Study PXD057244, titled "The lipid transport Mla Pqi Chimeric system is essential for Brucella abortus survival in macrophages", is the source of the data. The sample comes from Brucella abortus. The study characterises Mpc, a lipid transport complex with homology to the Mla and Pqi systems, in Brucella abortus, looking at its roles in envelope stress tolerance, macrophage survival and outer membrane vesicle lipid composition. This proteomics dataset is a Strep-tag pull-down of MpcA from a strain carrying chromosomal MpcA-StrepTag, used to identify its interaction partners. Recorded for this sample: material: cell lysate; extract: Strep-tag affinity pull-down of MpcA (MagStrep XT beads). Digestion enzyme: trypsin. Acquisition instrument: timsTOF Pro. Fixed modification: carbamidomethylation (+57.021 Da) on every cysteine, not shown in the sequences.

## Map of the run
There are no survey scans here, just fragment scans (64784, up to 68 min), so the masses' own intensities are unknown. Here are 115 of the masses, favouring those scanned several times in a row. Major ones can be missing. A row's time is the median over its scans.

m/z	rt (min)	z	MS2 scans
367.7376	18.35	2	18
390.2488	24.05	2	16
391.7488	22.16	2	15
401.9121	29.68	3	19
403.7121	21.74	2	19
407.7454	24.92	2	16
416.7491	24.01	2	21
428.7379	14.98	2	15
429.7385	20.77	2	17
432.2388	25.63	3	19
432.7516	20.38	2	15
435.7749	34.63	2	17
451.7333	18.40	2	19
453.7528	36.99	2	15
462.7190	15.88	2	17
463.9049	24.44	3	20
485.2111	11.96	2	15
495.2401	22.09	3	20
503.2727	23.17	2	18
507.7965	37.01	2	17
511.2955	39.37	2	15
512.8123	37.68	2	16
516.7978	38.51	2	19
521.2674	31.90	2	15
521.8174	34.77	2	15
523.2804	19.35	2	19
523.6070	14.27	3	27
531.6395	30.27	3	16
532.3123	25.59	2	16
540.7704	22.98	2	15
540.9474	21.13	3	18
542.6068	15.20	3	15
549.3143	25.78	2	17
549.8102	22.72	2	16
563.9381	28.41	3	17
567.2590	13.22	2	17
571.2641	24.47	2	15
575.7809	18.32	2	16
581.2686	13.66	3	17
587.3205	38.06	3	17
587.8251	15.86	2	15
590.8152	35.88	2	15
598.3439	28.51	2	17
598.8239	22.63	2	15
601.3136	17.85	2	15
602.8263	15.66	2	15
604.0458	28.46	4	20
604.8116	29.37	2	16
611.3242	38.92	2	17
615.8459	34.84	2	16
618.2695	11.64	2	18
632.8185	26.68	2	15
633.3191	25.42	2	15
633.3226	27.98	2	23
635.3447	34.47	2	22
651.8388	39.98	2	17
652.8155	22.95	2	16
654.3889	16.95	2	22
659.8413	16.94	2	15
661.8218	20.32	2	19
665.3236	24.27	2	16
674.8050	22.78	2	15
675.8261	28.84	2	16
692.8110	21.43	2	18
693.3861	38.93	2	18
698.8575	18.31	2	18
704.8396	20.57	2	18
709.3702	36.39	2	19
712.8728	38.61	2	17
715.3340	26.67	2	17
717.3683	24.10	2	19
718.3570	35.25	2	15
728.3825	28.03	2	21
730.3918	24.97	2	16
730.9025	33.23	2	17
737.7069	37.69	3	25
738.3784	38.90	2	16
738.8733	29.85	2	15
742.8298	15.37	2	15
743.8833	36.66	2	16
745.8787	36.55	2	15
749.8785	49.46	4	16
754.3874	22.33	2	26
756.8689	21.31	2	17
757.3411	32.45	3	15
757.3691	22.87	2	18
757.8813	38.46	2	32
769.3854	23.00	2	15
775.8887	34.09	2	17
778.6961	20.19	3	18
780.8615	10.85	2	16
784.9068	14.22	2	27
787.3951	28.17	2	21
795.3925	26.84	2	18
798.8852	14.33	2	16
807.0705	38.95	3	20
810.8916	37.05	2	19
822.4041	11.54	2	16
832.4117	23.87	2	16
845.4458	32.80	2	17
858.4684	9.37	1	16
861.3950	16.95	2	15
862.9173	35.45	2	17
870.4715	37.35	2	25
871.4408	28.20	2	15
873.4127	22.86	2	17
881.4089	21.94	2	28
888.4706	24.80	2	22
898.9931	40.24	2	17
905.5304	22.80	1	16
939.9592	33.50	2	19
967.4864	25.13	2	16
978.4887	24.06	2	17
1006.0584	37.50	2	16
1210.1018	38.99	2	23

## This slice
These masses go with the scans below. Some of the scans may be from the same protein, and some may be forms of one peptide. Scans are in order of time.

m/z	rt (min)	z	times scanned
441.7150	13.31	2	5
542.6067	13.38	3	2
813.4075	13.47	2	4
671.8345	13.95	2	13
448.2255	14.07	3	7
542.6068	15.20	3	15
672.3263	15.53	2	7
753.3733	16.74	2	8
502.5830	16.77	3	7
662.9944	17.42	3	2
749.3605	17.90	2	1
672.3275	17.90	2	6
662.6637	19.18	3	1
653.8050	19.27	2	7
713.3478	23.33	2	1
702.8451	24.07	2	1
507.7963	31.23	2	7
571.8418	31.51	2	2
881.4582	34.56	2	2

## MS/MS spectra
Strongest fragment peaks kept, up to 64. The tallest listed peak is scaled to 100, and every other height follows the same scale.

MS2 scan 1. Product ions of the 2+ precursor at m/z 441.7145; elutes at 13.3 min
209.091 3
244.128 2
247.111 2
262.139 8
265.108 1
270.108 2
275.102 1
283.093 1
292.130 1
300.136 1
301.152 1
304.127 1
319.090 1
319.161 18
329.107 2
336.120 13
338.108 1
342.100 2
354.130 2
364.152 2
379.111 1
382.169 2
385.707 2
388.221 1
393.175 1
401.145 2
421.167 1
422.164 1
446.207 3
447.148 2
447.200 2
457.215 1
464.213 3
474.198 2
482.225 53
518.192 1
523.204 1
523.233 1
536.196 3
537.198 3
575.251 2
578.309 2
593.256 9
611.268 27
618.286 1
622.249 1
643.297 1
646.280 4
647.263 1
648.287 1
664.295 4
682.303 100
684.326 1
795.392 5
Top hit: SLAEYGDK, very high
From: Chaperone protein DnaK (dnaK, Q57AD7)
Assignments: 244.13 (y2-H2O) | 262.14 (y2) | 301.15 (y3-H2O) | 319.16 (y3) | 336.12 (YGD internal) | 364.15 (AEY internal) | 464.21 (y4-H2O) | 482.23 (y4) | 593.26 (y5-H2O) | 611.27 (y5) | 664.30 (y6-H2O) | 682.30 (y6) | 795.39 (y7)

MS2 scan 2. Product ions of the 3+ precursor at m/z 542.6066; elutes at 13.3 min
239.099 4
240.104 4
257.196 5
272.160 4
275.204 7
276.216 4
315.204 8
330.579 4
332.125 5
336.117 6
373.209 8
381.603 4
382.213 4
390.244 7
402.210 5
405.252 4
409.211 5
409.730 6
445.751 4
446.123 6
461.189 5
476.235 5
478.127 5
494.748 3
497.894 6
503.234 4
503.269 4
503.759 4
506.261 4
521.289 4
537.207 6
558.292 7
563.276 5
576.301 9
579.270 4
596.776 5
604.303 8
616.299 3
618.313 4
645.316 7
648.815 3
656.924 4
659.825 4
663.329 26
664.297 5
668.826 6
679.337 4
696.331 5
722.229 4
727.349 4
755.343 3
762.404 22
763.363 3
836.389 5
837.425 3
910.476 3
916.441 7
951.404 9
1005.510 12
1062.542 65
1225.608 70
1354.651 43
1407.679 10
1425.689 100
Compared with scan 1, this peptide measures about 743.38 Da heavier. Shifted by that mass: scan 1's y2 to 1005.51 (y9 here), y3 to 1062.54 (y10 here), y4 to 1225.61 (y11 here), y5 to 1354.65 (y12 here), y6 to 1425.69 (y13 here).
Top hit: SLAEYGDKVSADDKK, very high
From: Chaperone protein DnaK (dnaK, Q57AD7)
Assignments: 257.20 (y2-H2O) | 272.16 (b3) | 275.20 (y2) | 315.20 (KVS internal) | 336.12 (YGD internal) | 373.21 (y3-NH3) | 445.75 (y8^2) | 494.75 (y9-NH3^2) | 503.27 (y9^2) | 558.29 (y5-H2O) | 576.30 (y5) | 604.30 (y11-H2O^2) | 645.32 (y6-H2O) | 663.33 (y6) | 668.83 (y12-H2O^2) | 762.40 (y7) | 1005.51 (y9) | 1062.54 (y10) | 1225.61 (y11) | 1354.65 (y12) | 1407.68 (y13-H2O) | 1425.69 (y13)

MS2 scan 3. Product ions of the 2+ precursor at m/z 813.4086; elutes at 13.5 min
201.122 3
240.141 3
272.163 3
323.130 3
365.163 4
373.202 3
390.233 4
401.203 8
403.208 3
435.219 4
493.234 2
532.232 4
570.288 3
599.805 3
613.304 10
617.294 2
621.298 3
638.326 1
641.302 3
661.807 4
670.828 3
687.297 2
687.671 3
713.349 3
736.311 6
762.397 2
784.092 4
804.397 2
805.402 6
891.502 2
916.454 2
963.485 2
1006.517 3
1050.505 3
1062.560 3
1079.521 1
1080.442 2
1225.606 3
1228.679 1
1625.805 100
The same neutral mass as scan 2, at another charge and at about the same time. Shared peaks include that scan's b3, y7, y10 and y11.
Top hit: SLAEYGDKVSADDKK, very high
From: Chaperone protein DnaK (dnaK, Q57AD7)
Assignments: 201.12 (b2) | 272.16 (b3) | 373.20 (y3-NH3) | 390.23 (y3) | 401.20 (b4) | 613.30 (y11^2) | 621.30 (b6) | 713.35 (y13^2) | 736.31 (b7) | 762.40 (y7) | 804.40 (parent-H2O^2) | 963.49 (b9) | 1050.51 (b10) | 1062.56 (y10) | 1225.61 (y11) | 1625.81 (parent)

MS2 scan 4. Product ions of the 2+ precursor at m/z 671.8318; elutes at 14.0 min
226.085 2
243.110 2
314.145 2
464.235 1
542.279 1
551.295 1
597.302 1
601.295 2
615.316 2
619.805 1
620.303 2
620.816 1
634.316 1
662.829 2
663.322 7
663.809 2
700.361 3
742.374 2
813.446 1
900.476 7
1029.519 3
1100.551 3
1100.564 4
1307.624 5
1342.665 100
Top hit: NQAESLVHSTEK, very high
From: Chaperone protein DnaK (dnaK, Q57AD7)
Assignments: 226.09 (b2-NH3) | 243.11 (b2) | 314.15 (b3) | 464.24 (y4) | 601.30 (y5) | 662.83 (parent-H2O^2) | 663.32 (parent-NH3^2) | 700.36 (y6) | 742.37 (b7) | 813.45 (y7) | 900.48 (y8) | 1029.52 (y9) | 1100.56 (y10) | 1342.67 (parent)

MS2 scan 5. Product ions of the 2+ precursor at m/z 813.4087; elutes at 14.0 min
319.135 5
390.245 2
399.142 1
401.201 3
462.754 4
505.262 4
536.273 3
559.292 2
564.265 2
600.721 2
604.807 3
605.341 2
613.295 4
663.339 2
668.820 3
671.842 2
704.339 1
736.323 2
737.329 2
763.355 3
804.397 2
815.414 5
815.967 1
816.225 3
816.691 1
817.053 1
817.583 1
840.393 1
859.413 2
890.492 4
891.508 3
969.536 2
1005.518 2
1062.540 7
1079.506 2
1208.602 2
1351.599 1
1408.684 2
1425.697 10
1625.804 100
Same precursor as scan 3. Recurring here: that scan's b4, b7, y10 and y11^2.
Top hit: SLAEYGDKVSADDKK, very high
From: Chaperone protein DnaK (dnaK, Q57AD7)
Assignments: 401.20 (b4) | 505.26 (y4) | 536.27 (a5) | 564.27 (b5) | 613.30 (y11^2) | 663.34 (y6) | 668.82 (y12-H2O^2) | 704.34 (y13-H2O^2) | 736.32 (b7) | 804.40 (parent-H2O^2) | 890.49 (y8) | 1005.52 (y9) | 1062.54 (y10) | 1208.60 (y11-NH3) | 1351.60 (b13) | 1408.68 (y13-NH3) | 1425.70 (y13) | 1625.80 (parent)

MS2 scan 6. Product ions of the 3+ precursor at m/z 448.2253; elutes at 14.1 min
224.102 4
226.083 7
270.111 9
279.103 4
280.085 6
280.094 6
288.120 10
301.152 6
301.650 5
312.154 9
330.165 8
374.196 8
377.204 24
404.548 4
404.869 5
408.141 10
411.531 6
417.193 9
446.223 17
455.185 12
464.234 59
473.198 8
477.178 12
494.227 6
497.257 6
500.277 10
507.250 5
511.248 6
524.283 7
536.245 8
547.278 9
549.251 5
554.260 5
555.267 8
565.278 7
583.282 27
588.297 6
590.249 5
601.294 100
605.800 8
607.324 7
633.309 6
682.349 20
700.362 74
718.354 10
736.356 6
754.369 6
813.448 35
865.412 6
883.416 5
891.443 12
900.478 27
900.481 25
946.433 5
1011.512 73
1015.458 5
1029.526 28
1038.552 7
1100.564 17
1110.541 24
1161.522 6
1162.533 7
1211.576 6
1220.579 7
Same neutral mass as scan 4, at another charge and at about the same time. Shared peaks include that scan's y4, y5, y6, y7, y8, y9 and y10.
Top hit: NQAESLVHSTEK, very high
From: Chaperone protein DnaK (dnaK, Q57AD7)
Assignments: 226.08 (b2-NH3) | 270.11 (AES-H2O internal) | 288.12 (AES internal) | 301.15 (y5^2) | 312.15 (ESL-H2O internal) | 330.17 (ESL internal) | 377.20 (y3) | 446.22 (y4-H2O) | 464.23 (y4) | 583.28 (y5-H2O) | 601.29 (y5) | 605.80 (y11-H2O^2) | 682.35 (y6-H2O) | 700.36 (y6) | 813.45 (y7) | 900.48 (y8) | 1011.51 (y9-H2O) | 1029.53 (y9) | 1100.56 (y10) | 1211.58 (y11-NH3)

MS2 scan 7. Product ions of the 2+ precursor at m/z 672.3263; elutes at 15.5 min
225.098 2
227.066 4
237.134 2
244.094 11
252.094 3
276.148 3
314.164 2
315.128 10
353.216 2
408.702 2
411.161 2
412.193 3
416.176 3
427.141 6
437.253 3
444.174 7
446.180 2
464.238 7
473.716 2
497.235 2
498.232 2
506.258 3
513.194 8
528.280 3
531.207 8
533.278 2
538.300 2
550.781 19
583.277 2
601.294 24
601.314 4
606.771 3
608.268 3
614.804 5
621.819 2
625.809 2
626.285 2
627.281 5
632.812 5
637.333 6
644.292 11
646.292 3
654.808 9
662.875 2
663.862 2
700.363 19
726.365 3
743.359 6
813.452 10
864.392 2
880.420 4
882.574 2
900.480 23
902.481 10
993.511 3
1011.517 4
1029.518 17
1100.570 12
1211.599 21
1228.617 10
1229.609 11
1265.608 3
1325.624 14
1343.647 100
Against scan 6, this peptide measures about 0.98 Da heavier. Shared peaks include that scan's y4, y5, y6, y7, y8, y9 and y10.
Top hit: N[Deamidated]QAESLVHSTEK, high; else NQ[Deamidated]AESLVHSTEK, very low
From: Chaperone protein DnaK (dnaK, Q57AD7)
Assignments, assuming the first: 225.10 (HS internal) | 227.07 (b2-NH3) | 237.13 (VH internal) | 244.09 (b2) | 315.13 (b3) | 416.18 (a4) | 427.14 (b4-NH3) | 437.25 (SLVH internal) | 444.17 (b4) | 464.24 (y4) | 506.26 (y9-H2O^2) | 513.19 (b5-H2O) | 531.21 (b5) | 550.78 (y10^2) | 583.28 (y5-H2O) | 601.29 (y5) | 626.29 (b6-H2O) | 644.29 (b6) | 700.36 (y6) | 743.36 (b7) | 813.45 (y7) | 880.42 (b8) | 900.48 (y8) | 1011.52 (y9-H2O) | 1029.52 (y9) | 1100.57 (y10) | 1211.60 (y11-NH3) | 1228.62 (y11) | 1343.65 (parent)

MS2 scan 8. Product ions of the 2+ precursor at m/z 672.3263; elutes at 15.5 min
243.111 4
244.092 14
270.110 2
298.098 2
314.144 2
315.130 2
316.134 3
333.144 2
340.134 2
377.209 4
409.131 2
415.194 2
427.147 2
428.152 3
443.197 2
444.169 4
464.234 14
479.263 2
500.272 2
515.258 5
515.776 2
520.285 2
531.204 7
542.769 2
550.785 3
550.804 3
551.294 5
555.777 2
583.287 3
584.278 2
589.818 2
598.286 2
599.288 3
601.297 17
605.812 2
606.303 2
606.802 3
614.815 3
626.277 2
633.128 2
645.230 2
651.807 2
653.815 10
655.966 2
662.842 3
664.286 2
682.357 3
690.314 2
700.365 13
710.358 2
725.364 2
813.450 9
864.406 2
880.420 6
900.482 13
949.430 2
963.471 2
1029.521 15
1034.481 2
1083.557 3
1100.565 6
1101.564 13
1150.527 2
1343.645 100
The same precursor as scan 7 and at about the same time. The peaks in common include that scan's y4, y5, y6, y7, y8, y9, y10 and y10^2.
Top hit: N[Deamidated]QAESLVHSTEK, high
From: Chaperone protein DnaK (dnaK, Q57AD7)
Assignments: 244.09 (b2) | 298.10 (b3-NH3) | 315.13 (b3) | 377.21 (y3) | 427.15 (b4-NH3) | 444.17 (b4) | 464.23 (y4) | 515.26 (y9^2) | 531.20 (b5) | 550.79 (y10^2) | 583.29 (y5-H2O) | 584.28 (y5-NH3) | 601.30 (y5) | 605.81 (y11-H2O^2) | 606.30 (y11-NH3^2) | 614.82 (y11^2) | 626.28 (b6-H2O) | 682.36 (y6-H2O) | 700.37 (y6) | 813.45 (y7) | 880.42 (b8) | 900.48 (y8) | 949.43 (b9-H2O) | 1029.52 (y9) | 1100.57 (y10) | 1343.65 (parent)

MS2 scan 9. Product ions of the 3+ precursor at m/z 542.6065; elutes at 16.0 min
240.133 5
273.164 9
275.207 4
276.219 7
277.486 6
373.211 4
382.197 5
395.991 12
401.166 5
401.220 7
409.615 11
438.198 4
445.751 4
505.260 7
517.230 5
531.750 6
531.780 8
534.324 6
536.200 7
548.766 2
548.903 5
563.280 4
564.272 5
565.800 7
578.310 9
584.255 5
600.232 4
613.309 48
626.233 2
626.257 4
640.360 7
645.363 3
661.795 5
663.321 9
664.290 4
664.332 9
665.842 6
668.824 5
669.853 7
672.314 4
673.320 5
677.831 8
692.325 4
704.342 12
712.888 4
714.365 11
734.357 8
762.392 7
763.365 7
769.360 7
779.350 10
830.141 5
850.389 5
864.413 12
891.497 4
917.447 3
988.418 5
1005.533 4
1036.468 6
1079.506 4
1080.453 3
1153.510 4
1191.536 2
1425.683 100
Same precursor as scan 2, but 3 min later. The peaks in common include that scan's y2, y6, y7, y8^2, y9 and y13.
Top hit: SLAEYGDKVSADDKK, very high
From: Chaperone protein DnaK (dnaK, Q57AD7)
Assignments: 275.21 (y2) | 373.21 (y3-NH3) | 445.75 (y8^2) | 505.26 (y4) | 531.78 (y10^2) | 564.27 (b5) | 613.31 (y11^2) | 663.32 (y6) | 668.82 (y12-H2O^2) | 677.83 (y12^2) | 704.34 (y13-H2O^2) | 762.39 (y7) | 864.41 (b8) | 1005.53 (y9) | 1425.68 (y13)

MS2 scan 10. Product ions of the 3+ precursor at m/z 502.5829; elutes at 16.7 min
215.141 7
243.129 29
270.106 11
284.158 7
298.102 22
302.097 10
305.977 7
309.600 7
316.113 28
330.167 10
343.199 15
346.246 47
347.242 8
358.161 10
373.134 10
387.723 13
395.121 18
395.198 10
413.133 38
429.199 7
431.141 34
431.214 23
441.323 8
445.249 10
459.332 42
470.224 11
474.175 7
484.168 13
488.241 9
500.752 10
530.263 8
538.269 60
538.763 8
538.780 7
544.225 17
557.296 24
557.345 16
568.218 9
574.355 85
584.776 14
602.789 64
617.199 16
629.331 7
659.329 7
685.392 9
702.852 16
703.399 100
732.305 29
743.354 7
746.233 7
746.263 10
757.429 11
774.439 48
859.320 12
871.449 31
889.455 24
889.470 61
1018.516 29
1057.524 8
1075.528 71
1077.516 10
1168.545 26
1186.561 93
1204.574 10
Top hit: TSLEGEDAEDIKAK, very high
From: Chaperone protein DnaK (dnaK, Q57AD7)
Assignments: 284.16 (b3-H2O) | 298.10 (EGE-H2O internal) | 302.10 (GED internal) | 316.11 (EGE internal) | 330.17 (SLE internal) | 343.20 (y6-H2O^2) | 346.25 (y3) | 358.16 (EDI internal) | 373.13 (GEDA internal) | 387.72 (y7^2) | 429.20 (LEGE internal) | 431.14 (EGED internal) | 431.21 (b4) | 441.32 (y4-H2O) | 459.33 (y4) | 470.22 (b5-H2O) | 488.24 (b5) | 500.75 (y9-H2O^2) | 538.27 (y10^2) | 574.36 (y5) | 602.79 (y11^2) | 659.33 (y12^2) | 685.39 (y6-H2O) | 702.85 (y13^2) | 703.40 (y6) | 732.31 (b7) | 774.44 (y7) | 871.45 (y8-H2O) | 889.47 (y8) | 1018.52 (y9) | 1057.52 (y10-H2O) | 1075.53 (y10) | 1186.56 (y11-H2O) | 1204.57 (y11)

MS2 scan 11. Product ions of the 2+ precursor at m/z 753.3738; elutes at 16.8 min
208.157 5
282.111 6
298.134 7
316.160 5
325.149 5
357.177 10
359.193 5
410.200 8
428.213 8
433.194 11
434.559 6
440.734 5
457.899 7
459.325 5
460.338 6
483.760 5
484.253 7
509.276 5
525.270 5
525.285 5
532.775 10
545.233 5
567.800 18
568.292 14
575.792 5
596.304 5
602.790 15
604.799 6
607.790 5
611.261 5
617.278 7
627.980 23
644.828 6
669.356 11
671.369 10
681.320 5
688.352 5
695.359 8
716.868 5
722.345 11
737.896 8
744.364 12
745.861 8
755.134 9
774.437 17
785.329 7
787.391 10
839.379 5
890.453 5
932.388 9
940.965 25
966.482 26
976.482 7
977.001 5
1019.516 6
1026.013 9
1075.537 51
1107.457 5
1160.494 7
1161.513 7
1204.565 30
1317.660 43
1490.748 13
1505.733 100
The same neutral mass as scan 10, in a different charge state and at about the same time. Recurring here: that scan's y4, y7, y10, y11 and y11^2.
Top hit: TSLEGEDAEDIKAK, very high
From: Chaperone protein DnaK (dnaK, Q57AD7)
Assignments: 459.33 (y4) | 602.79 (y11^2) | 617.28 (b6) | 744.36 (parent-H2O^2) | 774.44 (y7) | 785.33 (b8-H2O) | 932.39 (b9) | 1075.54 (y10) | 1160.49 (b11) | 1204.57 (y11) | 1317.66 (y12) | 1505.73 (parent)

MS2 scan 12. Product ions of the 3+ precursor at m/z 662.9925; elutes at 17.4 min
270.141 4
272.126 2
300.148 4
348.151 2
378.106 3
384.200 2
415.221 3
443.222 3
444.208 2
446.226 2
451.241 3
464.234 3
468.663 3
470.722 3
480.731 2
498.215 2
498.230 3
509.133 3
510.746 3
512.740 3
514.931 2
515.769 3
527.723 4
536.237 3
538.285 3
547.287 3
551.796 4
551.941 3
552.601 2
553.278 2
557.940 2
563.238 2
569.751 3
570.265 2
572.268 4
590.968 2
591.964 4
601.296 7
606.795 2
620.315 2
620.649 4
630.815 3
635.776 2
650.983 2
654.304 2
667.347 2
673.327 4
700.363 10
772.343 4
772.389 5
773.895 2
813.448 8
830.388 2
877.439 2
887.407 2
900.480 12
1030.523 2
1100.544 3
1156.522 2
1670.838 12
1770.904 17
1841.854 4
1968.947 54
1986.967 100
Against scan 7, this peptide measures about 643.32 Da heavier. Shared peaks include scan 7's y4, y5, y6, y7 and y8. Moved by the same mass: that scan's b2 to 887.41 (b8 here).
Top hit: ESVEAKN[Deamidated]QAESLVHSTEK, low; else ESVEAKNQ[Deamidated]AESLVHSTEK, very low
From: Chaperone protein DnaK (dnaK, Q57AD7)
Assignments, assuming the first: 444.21 (b8^2) | 446.23 (y4-H2O) | 464.23 (y4) | 470.72 (b9-H2O^2) | 498.22 (b5-H2O) | 590.97 (y16^3) | 601.30 (y5) | 700.36 (y6) | 813.45 (y7) | 877.44 (y16-NH3^2) | 887.41 (b8) | 900.48 (y8) | 1100.54 (y10) | 1156.52 (b11-H2O) | 1770.90 (y16) | 1986.97 (parent)

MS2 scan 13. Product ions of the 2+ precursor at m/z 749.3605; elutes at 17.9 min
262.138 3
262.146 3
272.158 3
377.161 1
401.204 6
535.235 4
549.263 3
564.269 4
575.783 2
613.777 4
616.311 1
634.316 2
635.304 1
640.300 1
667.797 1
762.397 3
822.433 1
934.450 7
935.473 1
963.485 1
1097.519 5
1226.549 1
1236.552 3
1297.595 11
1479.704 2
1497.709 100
Against scan 9, this peptide measures about 128.09 Da lighter. The peaks in common include that scan's b5. Shifted by that mass, divided by the ion's charge: scan 9's y4 to 377.16 (y3 here), y6 to 535.24 (y5 here), y7 to 634.32 (y6 here), y11^2 to 549.26 (y10^2 here), y12^2 to 613.78 (y11^2 here).
Top hit: SLAEYGDKVSADDK, very high
From: Chaperone protein DnaK (dnaK, Q57AD7)
Assignments: 262.14 (y2) | 272.16 (b3) | 377.16 (y3) | 401.20 (b4) | 535.24 (y5) | 549.26 (y10^2) | 564.27 (b5) | 613.78 (y11^2) | 634.32 (y6) | 640.30 (y12-H2O^2) | 667.80 (b13-NH3^2) | 762.40 (y7) | 934.45 (y9) | 963.49 (b9) | 1097.52 (y10) | 1226.55 (y11) | 1236.55 (b12) | 1297.60 (y12) | 1497.71 (parent)

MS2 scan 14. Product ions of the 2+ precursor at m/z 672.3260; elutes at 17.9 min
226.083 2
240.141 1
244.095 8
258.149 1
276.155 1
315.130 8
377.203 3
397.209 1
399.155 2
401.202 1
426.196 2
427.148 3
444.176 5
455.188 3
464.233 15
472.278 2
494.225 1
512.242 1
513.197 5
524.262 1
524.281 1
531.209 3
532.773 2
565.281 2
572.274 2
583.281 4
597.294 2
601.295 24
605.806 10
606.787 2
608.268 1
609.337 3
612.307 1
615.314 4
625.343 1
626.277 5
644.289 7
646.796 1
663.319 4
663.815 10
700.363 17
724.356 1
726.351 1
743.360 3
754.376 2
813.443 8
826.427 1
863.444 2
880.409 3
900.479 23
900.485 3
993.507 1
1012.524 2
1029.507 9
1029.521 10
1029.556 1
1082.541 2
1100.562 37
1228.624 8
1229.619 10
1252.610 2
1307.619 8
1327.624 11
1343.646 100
Same precursor as scan 7, but 2 min later. The peaks in common include scan 7's y4, y5, y6, y7, y8, y9, y10 and y11.
Top hit: N[Deamidated]QAESLVHSTEK, moderate; else NQ[Deamidated]AESLVHSTEK, very low
From: Chaperone protein DnaK (dnaK, Q57AD7)
Assignments, assuming the first: 226.08 (b2-H2O) | 244.10 (b2) | 258.15 (y2-H2O) | 276.16 (y2) | 315.13 (b3) | 377.20 (y3) | 401.20 (AESL internal) | 427.15 (b4-NH3) | 444.18 (b4) | 455.19 (HSTE internal) | 464.23 (y4) | 513.20 (b5-H2O) | 531.21 (b5) | 583.28 (y5-H2O) | 601.30 (y5) | 605.81 (y11-H2O^2) | 626.28 (b6-H2O) | 644.29 (b6) | 663.32 (parent-H2O^2) | 663.82 (parent-NH3^2) | 700.36 (y6) | 743.36 (b7) | 813.44 (y7) | 880.41 (b8) | 900.48 (y8) | 1029.52 (y9) | 1082.54 (y10-H2O) | 1100.56 (y10) | 1228.62 (y11) | 1229.62 (y11 13C) | 1343.65 (parent)

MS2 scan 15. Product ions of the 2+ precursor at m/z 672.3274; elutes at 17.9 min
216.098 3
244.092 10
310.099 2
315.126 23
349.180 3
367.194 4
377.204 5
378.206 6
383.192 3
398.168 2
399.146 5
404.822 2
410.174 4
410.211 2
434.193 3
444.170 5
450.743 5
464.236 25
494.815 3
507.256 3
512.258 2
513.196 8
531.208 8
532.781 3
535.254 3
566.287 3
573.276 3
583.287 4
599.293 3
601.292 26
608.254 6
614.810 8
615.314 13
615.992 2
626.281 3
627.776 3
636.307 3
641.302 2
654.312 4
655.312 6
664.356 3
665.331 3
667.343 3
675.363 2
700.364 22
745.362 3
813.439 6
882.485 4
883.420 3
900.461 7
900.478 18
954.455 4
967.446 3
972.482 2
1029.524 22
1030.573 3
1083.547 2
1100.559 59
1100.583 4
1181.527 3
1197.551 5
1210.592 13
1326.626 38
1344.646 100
The same precursor as scan 7, but 2 min later. The peaks in common include scan 7's b5, y4, y5, y6, y7, y8, y9 and y10.
Top hit: N[Deamidated]QAESLVHSTEK, high
From: Chaperone protein DnaK (dnaK, Q57AD7)
Assignments: 216.10 (a2) | 244.09 (b2) | 315.13 (b3) | 377.20 (y3) | 444.17 (b4) | 450.74 (y8^2) | 464.24 (y4) | 513.20 (b5-H2O) | 531.21 (b5) | 583.29 (y5-H2O) | 601.29 (y5) | 614.81 (y11^2) | 626.28 (b6-H2O) | 700.36 (y6) | 813.44 (y7) | 900.48 (y8) | 967.45 (b9) | 1029.52 (y9) | 1083.55 (y10-NH3) | 1100.56 (y10) | 1197.55 (b11) | 1210.59 (y11-H2O)

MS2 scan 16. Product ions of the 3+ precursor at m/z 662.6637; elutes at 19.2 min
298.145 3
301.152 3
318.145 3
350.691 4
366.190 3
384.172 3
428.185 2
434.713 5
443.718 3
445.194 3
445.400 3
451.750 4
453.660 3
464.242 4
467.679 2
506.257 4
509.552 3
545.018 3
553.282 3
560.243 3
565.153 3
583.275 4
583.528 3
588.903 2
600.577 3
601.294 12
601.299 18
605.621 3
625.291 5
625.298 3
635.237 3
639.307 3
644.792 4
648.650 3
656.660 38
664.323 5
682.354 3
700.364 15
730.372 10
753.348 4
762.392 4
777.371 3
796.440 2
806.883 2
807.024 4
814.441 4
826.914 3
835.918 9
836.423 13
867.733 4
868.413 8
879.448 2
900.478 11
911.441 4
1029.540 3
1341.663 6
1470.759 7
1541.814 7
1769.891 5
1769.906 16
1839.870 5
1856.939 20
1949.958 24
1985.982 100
Against scan 6, the neutral mass is about 643.32 Da heavier. Shared peaks include that scan's y4, y5, y5^2, y6 and y8.
Top hit: ESVEAKNQAESLVHSTEK, very high
From: Chaperone protein DnaK (dnaK, Q57AD7)
Assignments: 298.15 (b3-H2O) | 301.15 (y5^2) | 350.69 (y6^2) | 434.71 (b8-H2O^2) | 443.72 (b8^2) | 445.19 (b4) | 464.24 (y4) | 506.26 (y9-H2O^2) | 601.29 (y5) | 656.66 (parent-H2O^3) | 682.35 (y6-H2O) | 700.36 (y6) | 762.39 (y14-H2O^2) | 826.91 (y15-H2O^2) | 835.92 (y15^2) | 836.42 (y15^2 13C) | 868.41 (b8-H2O) | 900.48 (y8) | 911.44 (b17-H2O^2) | 1470.76 (y13) | 1541.81 (y14) | 1769.91 (y16) | 1839.87 (b17) | 1856.94 (y17) | 1985.98 (parent)

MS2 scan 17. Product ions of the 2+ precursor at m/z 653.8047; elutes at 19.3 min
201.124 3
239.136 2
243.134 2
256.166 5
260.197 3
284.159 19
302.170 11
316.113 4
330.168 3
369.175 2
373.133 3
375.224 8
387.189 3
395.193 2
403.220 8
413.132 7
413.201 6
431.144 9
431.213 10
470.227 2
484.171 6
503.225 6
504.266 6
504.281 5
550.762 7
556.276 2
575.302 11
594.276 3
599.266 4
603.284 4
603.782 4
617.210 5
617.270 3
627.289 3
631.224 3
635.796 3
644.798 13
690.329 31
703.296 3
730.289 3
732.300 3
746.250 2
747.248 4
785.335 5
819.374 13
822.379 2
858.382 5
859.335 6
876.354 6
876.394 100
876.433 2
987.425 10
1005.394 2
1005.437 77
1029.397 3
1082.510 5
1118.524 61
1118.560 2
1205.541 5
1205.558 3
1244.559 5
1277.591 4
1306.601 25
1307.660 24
Against scan 10, the neutral mass is about 199.13 Da lighter. Shared peaks include that scan's b4 and b7. Shifted by that mass: that scan's y4 to 260.20 (y2 here), y5 to 375.22 (y3 here), y6 to 504.27 (y4 here), y7 to 575.30 (y5 here), y8 to 690.33 (y6 here).
Top hit: TSLEGEDAEDIK, very high
From: Chaperone protein DnaK (dnaK, Q57AD7)
Assignments: 201.12 (SL internal) | 243.13 (LE internal) | 260.20 (y2) | 284.16 (b3-H2O) | 302.17 (b3) | 316.11 (EGE internal) | 330.17 (SLE internal) | 373.13 (GEDA internal) | 375.22 (y3) | 387.19 (SLEG internal) | 403.22 (a4) | 413.20 (b4-H2O) | 431.14 (EGED internal) | 431.21 (b4) | 470.23 (b5-H2O) | 503.23 (y9^2) | 504.27 (y4) | 550.76 (y10-H2O^2) | 575.30 (y5) | 594.28 (y11-H2O^2) | 599.27 (b6-H2O) | 603.28 (y11^2) | 603.78 (y11^2 13C) | 617.27 (b6) | 644.80 (parent-H2O^2) | 690.33 (y6) | 732.30 (b7) | 785.34 (b8-H2O) | 819.37 (y7) | 858.38 (y8-H2O) | 876.39 (y8) | 987.43 (y9-H2O) | 1005.44 (y9) | 1029.40 (b10-H2O) | 1118.52 (y10) | 1205.56 (y11) | 1306.60 (parent)

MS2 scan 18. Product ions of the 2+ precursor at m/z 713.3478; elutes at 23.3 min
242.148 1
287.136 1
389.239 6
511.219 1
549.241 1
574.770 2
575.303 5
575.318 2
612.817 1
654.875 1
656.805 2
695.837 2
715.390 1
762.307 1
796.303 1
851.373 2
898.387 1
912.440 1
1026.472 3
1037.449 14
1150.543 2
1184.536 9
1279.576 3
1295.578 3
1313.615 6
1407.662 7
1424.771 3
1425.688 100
Top hit: IQASGGLSDADIEK + a sodium ion in place of a proton (+21.982 Da) (site open), high
From: Chaperone protein DnaK (dnaK, Q57AD7)
Assignments: 242.15 (b2) | 287.14 (QAS internal) | 389.24 (y3) | 575.30 (y5) | 656.81 (y13^2) | 912.44 (y8) | 1026.47 (y10) | 1037.45 (b11) | 1150.54 (b12) | 1184.54 (y12) | 1279.58 (b13) | 1295.58 (y13-NH3) | 1425.69 (parent)

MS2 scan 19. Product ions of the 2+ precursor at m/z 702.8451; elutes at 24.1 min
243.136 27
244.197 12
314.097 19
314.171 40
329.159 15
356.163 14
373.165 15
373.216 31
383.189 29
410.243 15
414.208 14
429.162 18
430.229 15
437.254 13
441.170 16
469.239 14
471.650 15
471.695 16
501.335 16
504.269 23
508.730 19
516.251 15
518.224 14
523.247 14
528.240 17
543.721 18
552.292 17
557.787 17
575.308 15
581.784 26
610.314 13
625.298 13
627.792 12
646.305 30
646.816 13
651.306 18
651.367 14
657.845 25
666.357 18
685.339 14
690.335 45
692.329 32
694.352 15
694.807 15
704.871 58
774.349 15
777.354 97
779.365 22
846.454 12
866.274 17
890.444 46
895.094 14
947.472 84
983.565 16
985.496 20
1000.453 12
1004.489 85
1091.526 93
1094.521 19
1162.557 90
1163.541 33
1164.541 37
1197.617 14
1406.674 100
Top hit: IQ[Deamidated]ASGGLSDADIEK, very high
From: Chaperone protein DnaK (dnaK, Q57AD7)
Assignments: 243.14 (b2) | 314.17 (b3) | 383.19 (b4-H2O) | 504.27 (y4) | 575.31 (y5) | 581.78 (y12^2) | 610.31 (b7-H2O) | 646.31 (y13^2) | 690.34 (y6) | 777.35 (y7) | 890.44 (y8) | 947.47 (y9) | 1004.49 (y10) | 1091.53 (y11) | 1162.56 (y12)

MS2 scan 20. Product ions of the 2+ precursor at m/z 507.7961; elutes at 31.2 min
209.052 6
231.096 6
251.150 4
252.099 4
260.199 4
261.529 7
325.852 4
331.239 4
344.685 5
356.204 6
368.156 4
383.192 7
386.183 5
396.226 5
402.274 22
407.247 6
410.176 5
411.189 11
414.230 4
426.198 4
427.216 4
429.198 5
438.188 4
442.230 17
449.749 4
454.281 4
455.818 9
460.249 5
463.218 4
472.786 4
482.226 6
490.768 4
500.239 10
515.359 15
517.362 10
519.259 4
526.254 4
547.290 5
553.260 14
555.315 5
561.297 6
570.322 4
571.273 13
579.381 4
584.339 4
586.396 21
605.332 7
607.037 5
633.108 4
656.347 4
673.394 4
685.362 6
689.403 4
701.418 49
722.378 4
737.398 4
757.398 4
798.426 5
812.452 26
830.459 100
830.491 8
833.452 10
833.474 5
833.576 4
Top hit: AIEDAIAALK, very high
From: Chaperone protein DnaK (dnaK, Q57AD7)
Assignments: 260.20 (y2) | 331.24 (y3) | 402.27 (y4) | 411.19 (b4-H2O) | 429.20 (b4) | 482.23 (b5-H2O) | 500.24 (b5) | 515.36 (y5) | 586.40 (y6) | 701.42 (y7) | 812.45 (y8-H2O) | 830.46 (y8)

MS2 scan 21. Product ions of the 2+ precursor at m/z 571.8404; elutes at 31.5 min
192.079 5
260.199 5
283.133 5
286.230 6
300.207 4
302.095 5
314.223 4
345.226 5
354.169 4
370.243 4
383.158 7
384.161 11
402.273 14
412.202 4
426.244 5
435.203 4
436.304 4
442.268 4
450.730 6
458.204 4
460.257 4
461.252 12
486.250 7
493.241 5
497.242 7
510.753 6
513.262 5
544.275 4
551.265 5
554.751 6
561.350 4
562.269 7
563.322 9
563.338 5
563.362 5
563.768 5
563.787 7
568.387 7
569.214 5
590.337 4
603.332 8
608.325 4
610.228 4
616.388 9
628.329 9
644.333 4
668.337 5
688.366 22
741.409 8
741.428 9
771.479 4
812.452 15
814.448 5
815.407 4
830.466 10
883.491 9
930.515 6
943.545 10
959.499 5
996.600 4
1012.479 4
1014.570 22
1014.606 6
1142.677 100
Relative to scan 20, this peptide measures about 128.09 Da heavier. The peaks in common include scan 20's y2, y4 and y8. Moved by the same mass: scan 20's b5 to 628.33 (b6 here).
Top hit: KAIEDAIAALK, very high
From: Chaperone protein DnaK (dnaK, Q57AD7)
Assignments: 260.20 (y2) | 402.27 (y4) | 442.27 (b4) | 563.32 (parent-NH3^2) | 628.33 (b6) | 741.41 (b7) | 812.45 (b8) | 830.47 (y8) | 883.49 (b9) | 943.55 (y9) | 1014.57 (y10) | 1142.68 (parent)

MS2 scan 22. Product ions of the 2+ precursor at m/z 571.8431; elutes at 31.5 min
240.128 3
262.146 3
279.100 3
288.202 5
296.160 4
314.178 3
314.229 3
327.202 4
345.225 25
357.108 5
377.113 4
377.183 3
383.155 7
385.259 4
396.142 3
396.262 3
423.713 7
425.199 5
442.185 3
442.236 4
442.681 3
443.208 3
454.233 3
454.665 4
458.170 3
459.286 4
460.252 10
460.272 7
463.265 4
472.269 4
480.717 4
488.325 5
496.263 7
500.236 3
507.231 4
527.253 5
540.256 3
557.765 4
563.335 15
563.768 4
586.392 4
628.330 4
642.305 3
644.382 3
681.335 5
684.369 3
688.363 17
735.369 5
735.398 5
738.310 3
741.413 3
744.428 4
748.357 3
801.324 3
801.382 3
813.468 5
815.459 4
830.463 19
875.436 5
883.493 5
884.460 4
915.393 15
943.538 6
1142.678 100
Same precursor as scan 21 and at about the same time. The peaks in common include scan 21's b6, b7, b9, y8 and y9.
Top hit: KAIEDAIAALK, very high
From: Chaperone protein DnaK (dnaK, Q57AD7)
Assignments: 463.27 (y9-H2O^2) | 472.27 (y9^2) | 540.26 (b5-NH3) | 563.34 (parent-NH3^2) | 586.39 (y6) | 628.33 (b6) | 741.41 (b7) | 830.46 (y8) | 883.49 (b9) | 943.54 (y9) | 1142.68 (parent)

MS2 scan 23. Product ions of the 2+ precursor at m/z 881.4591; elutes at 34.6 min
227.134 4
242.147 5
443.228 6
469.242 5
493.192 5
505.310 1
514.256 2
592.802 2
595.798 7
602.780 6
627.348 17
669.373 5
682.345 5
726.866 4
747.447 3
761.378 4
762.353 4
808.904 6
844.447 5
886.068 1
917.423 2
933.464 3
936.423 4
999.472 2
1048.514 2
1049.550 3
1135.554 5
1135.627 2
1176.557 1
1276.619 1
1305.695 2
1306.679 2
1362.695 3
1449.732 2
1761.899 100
Top hit: IQASGGLSDADIEKMVK, very high
From: Chaperone protein DnaK (dnaK, Q57AD7)
Assignments: 242.15 (b2) | 505.31 (y4) | 514.26 (b6) | 627.35 (b7) | 747.45 (y6) | 844.45 (y7-H2O) | 1048.51 (y9) | 1135.55 (y10) | 1305.70 (y12) | 1362.70 (y13) | 1449.73 (y14) | 1761.90 (parent)

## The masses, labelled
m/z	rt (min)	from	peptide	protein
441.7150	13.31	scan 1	SLAEYGDK	dnaK
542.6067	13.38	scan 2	SLAEYGDKVSADDKK	dnaK
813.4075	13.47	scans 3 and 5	SLAEYGDKVSADDKK	dnaK
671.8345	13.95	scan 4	NQAESLVHSTEK	dnaK
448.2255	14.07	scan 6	NQAESLVHSTEK	dnaK
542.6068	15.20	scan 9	SLAEYGDKVSADDKK	dnaK
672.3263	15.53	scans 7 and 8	N[Deamidated]QAESLVHSTEK	dnaK
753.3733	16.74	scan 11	TSLEGEDAEDIKAK	dnaK
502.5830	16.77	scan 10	TSLEGEDAEDIKAK	dnaK
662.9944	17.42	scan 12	ESVEAKN[Deamidated]QAESLVHSTEK (site uncertain)	dnaK
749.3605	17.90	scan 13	SLAEYGDKVSADDK	dnaK
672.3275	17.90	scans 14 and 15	N[Deamidated]QAESLVHSTEK	dnaK
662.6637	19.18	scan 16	ESVEAKNQAESLVHSTEK	dnaK
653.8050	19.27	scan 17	TSLEGEDAEDIK	dnaK
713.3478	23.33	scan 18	IQASGGLSDADIEK + a sodium ion in place of a proton (+21.982 Da) (site open)	dnaK
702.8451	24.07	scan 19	IQ[Deamidated]ASGGLSDADIEK	dnaK
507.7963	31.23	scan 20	AIEDAIAALK	dnaK
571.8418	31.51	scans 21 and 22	KAIEDAIAALK	dnaK
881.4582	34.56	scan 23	IQASGGLSDADIEKMVK	dnaK

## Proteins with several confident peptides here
- Scans 1, 2, 3, 4, 5, 6, 7, 8, 9, 10, 11, 12, 13, 14, 15, 16, 17, 18, 19, 20, 21, 22 and 23: 11 peptides of Chaperone protein DnaK (dnaK, Q57AD7). These scans cover residues 496-512 and 526-582 of its 637 residues.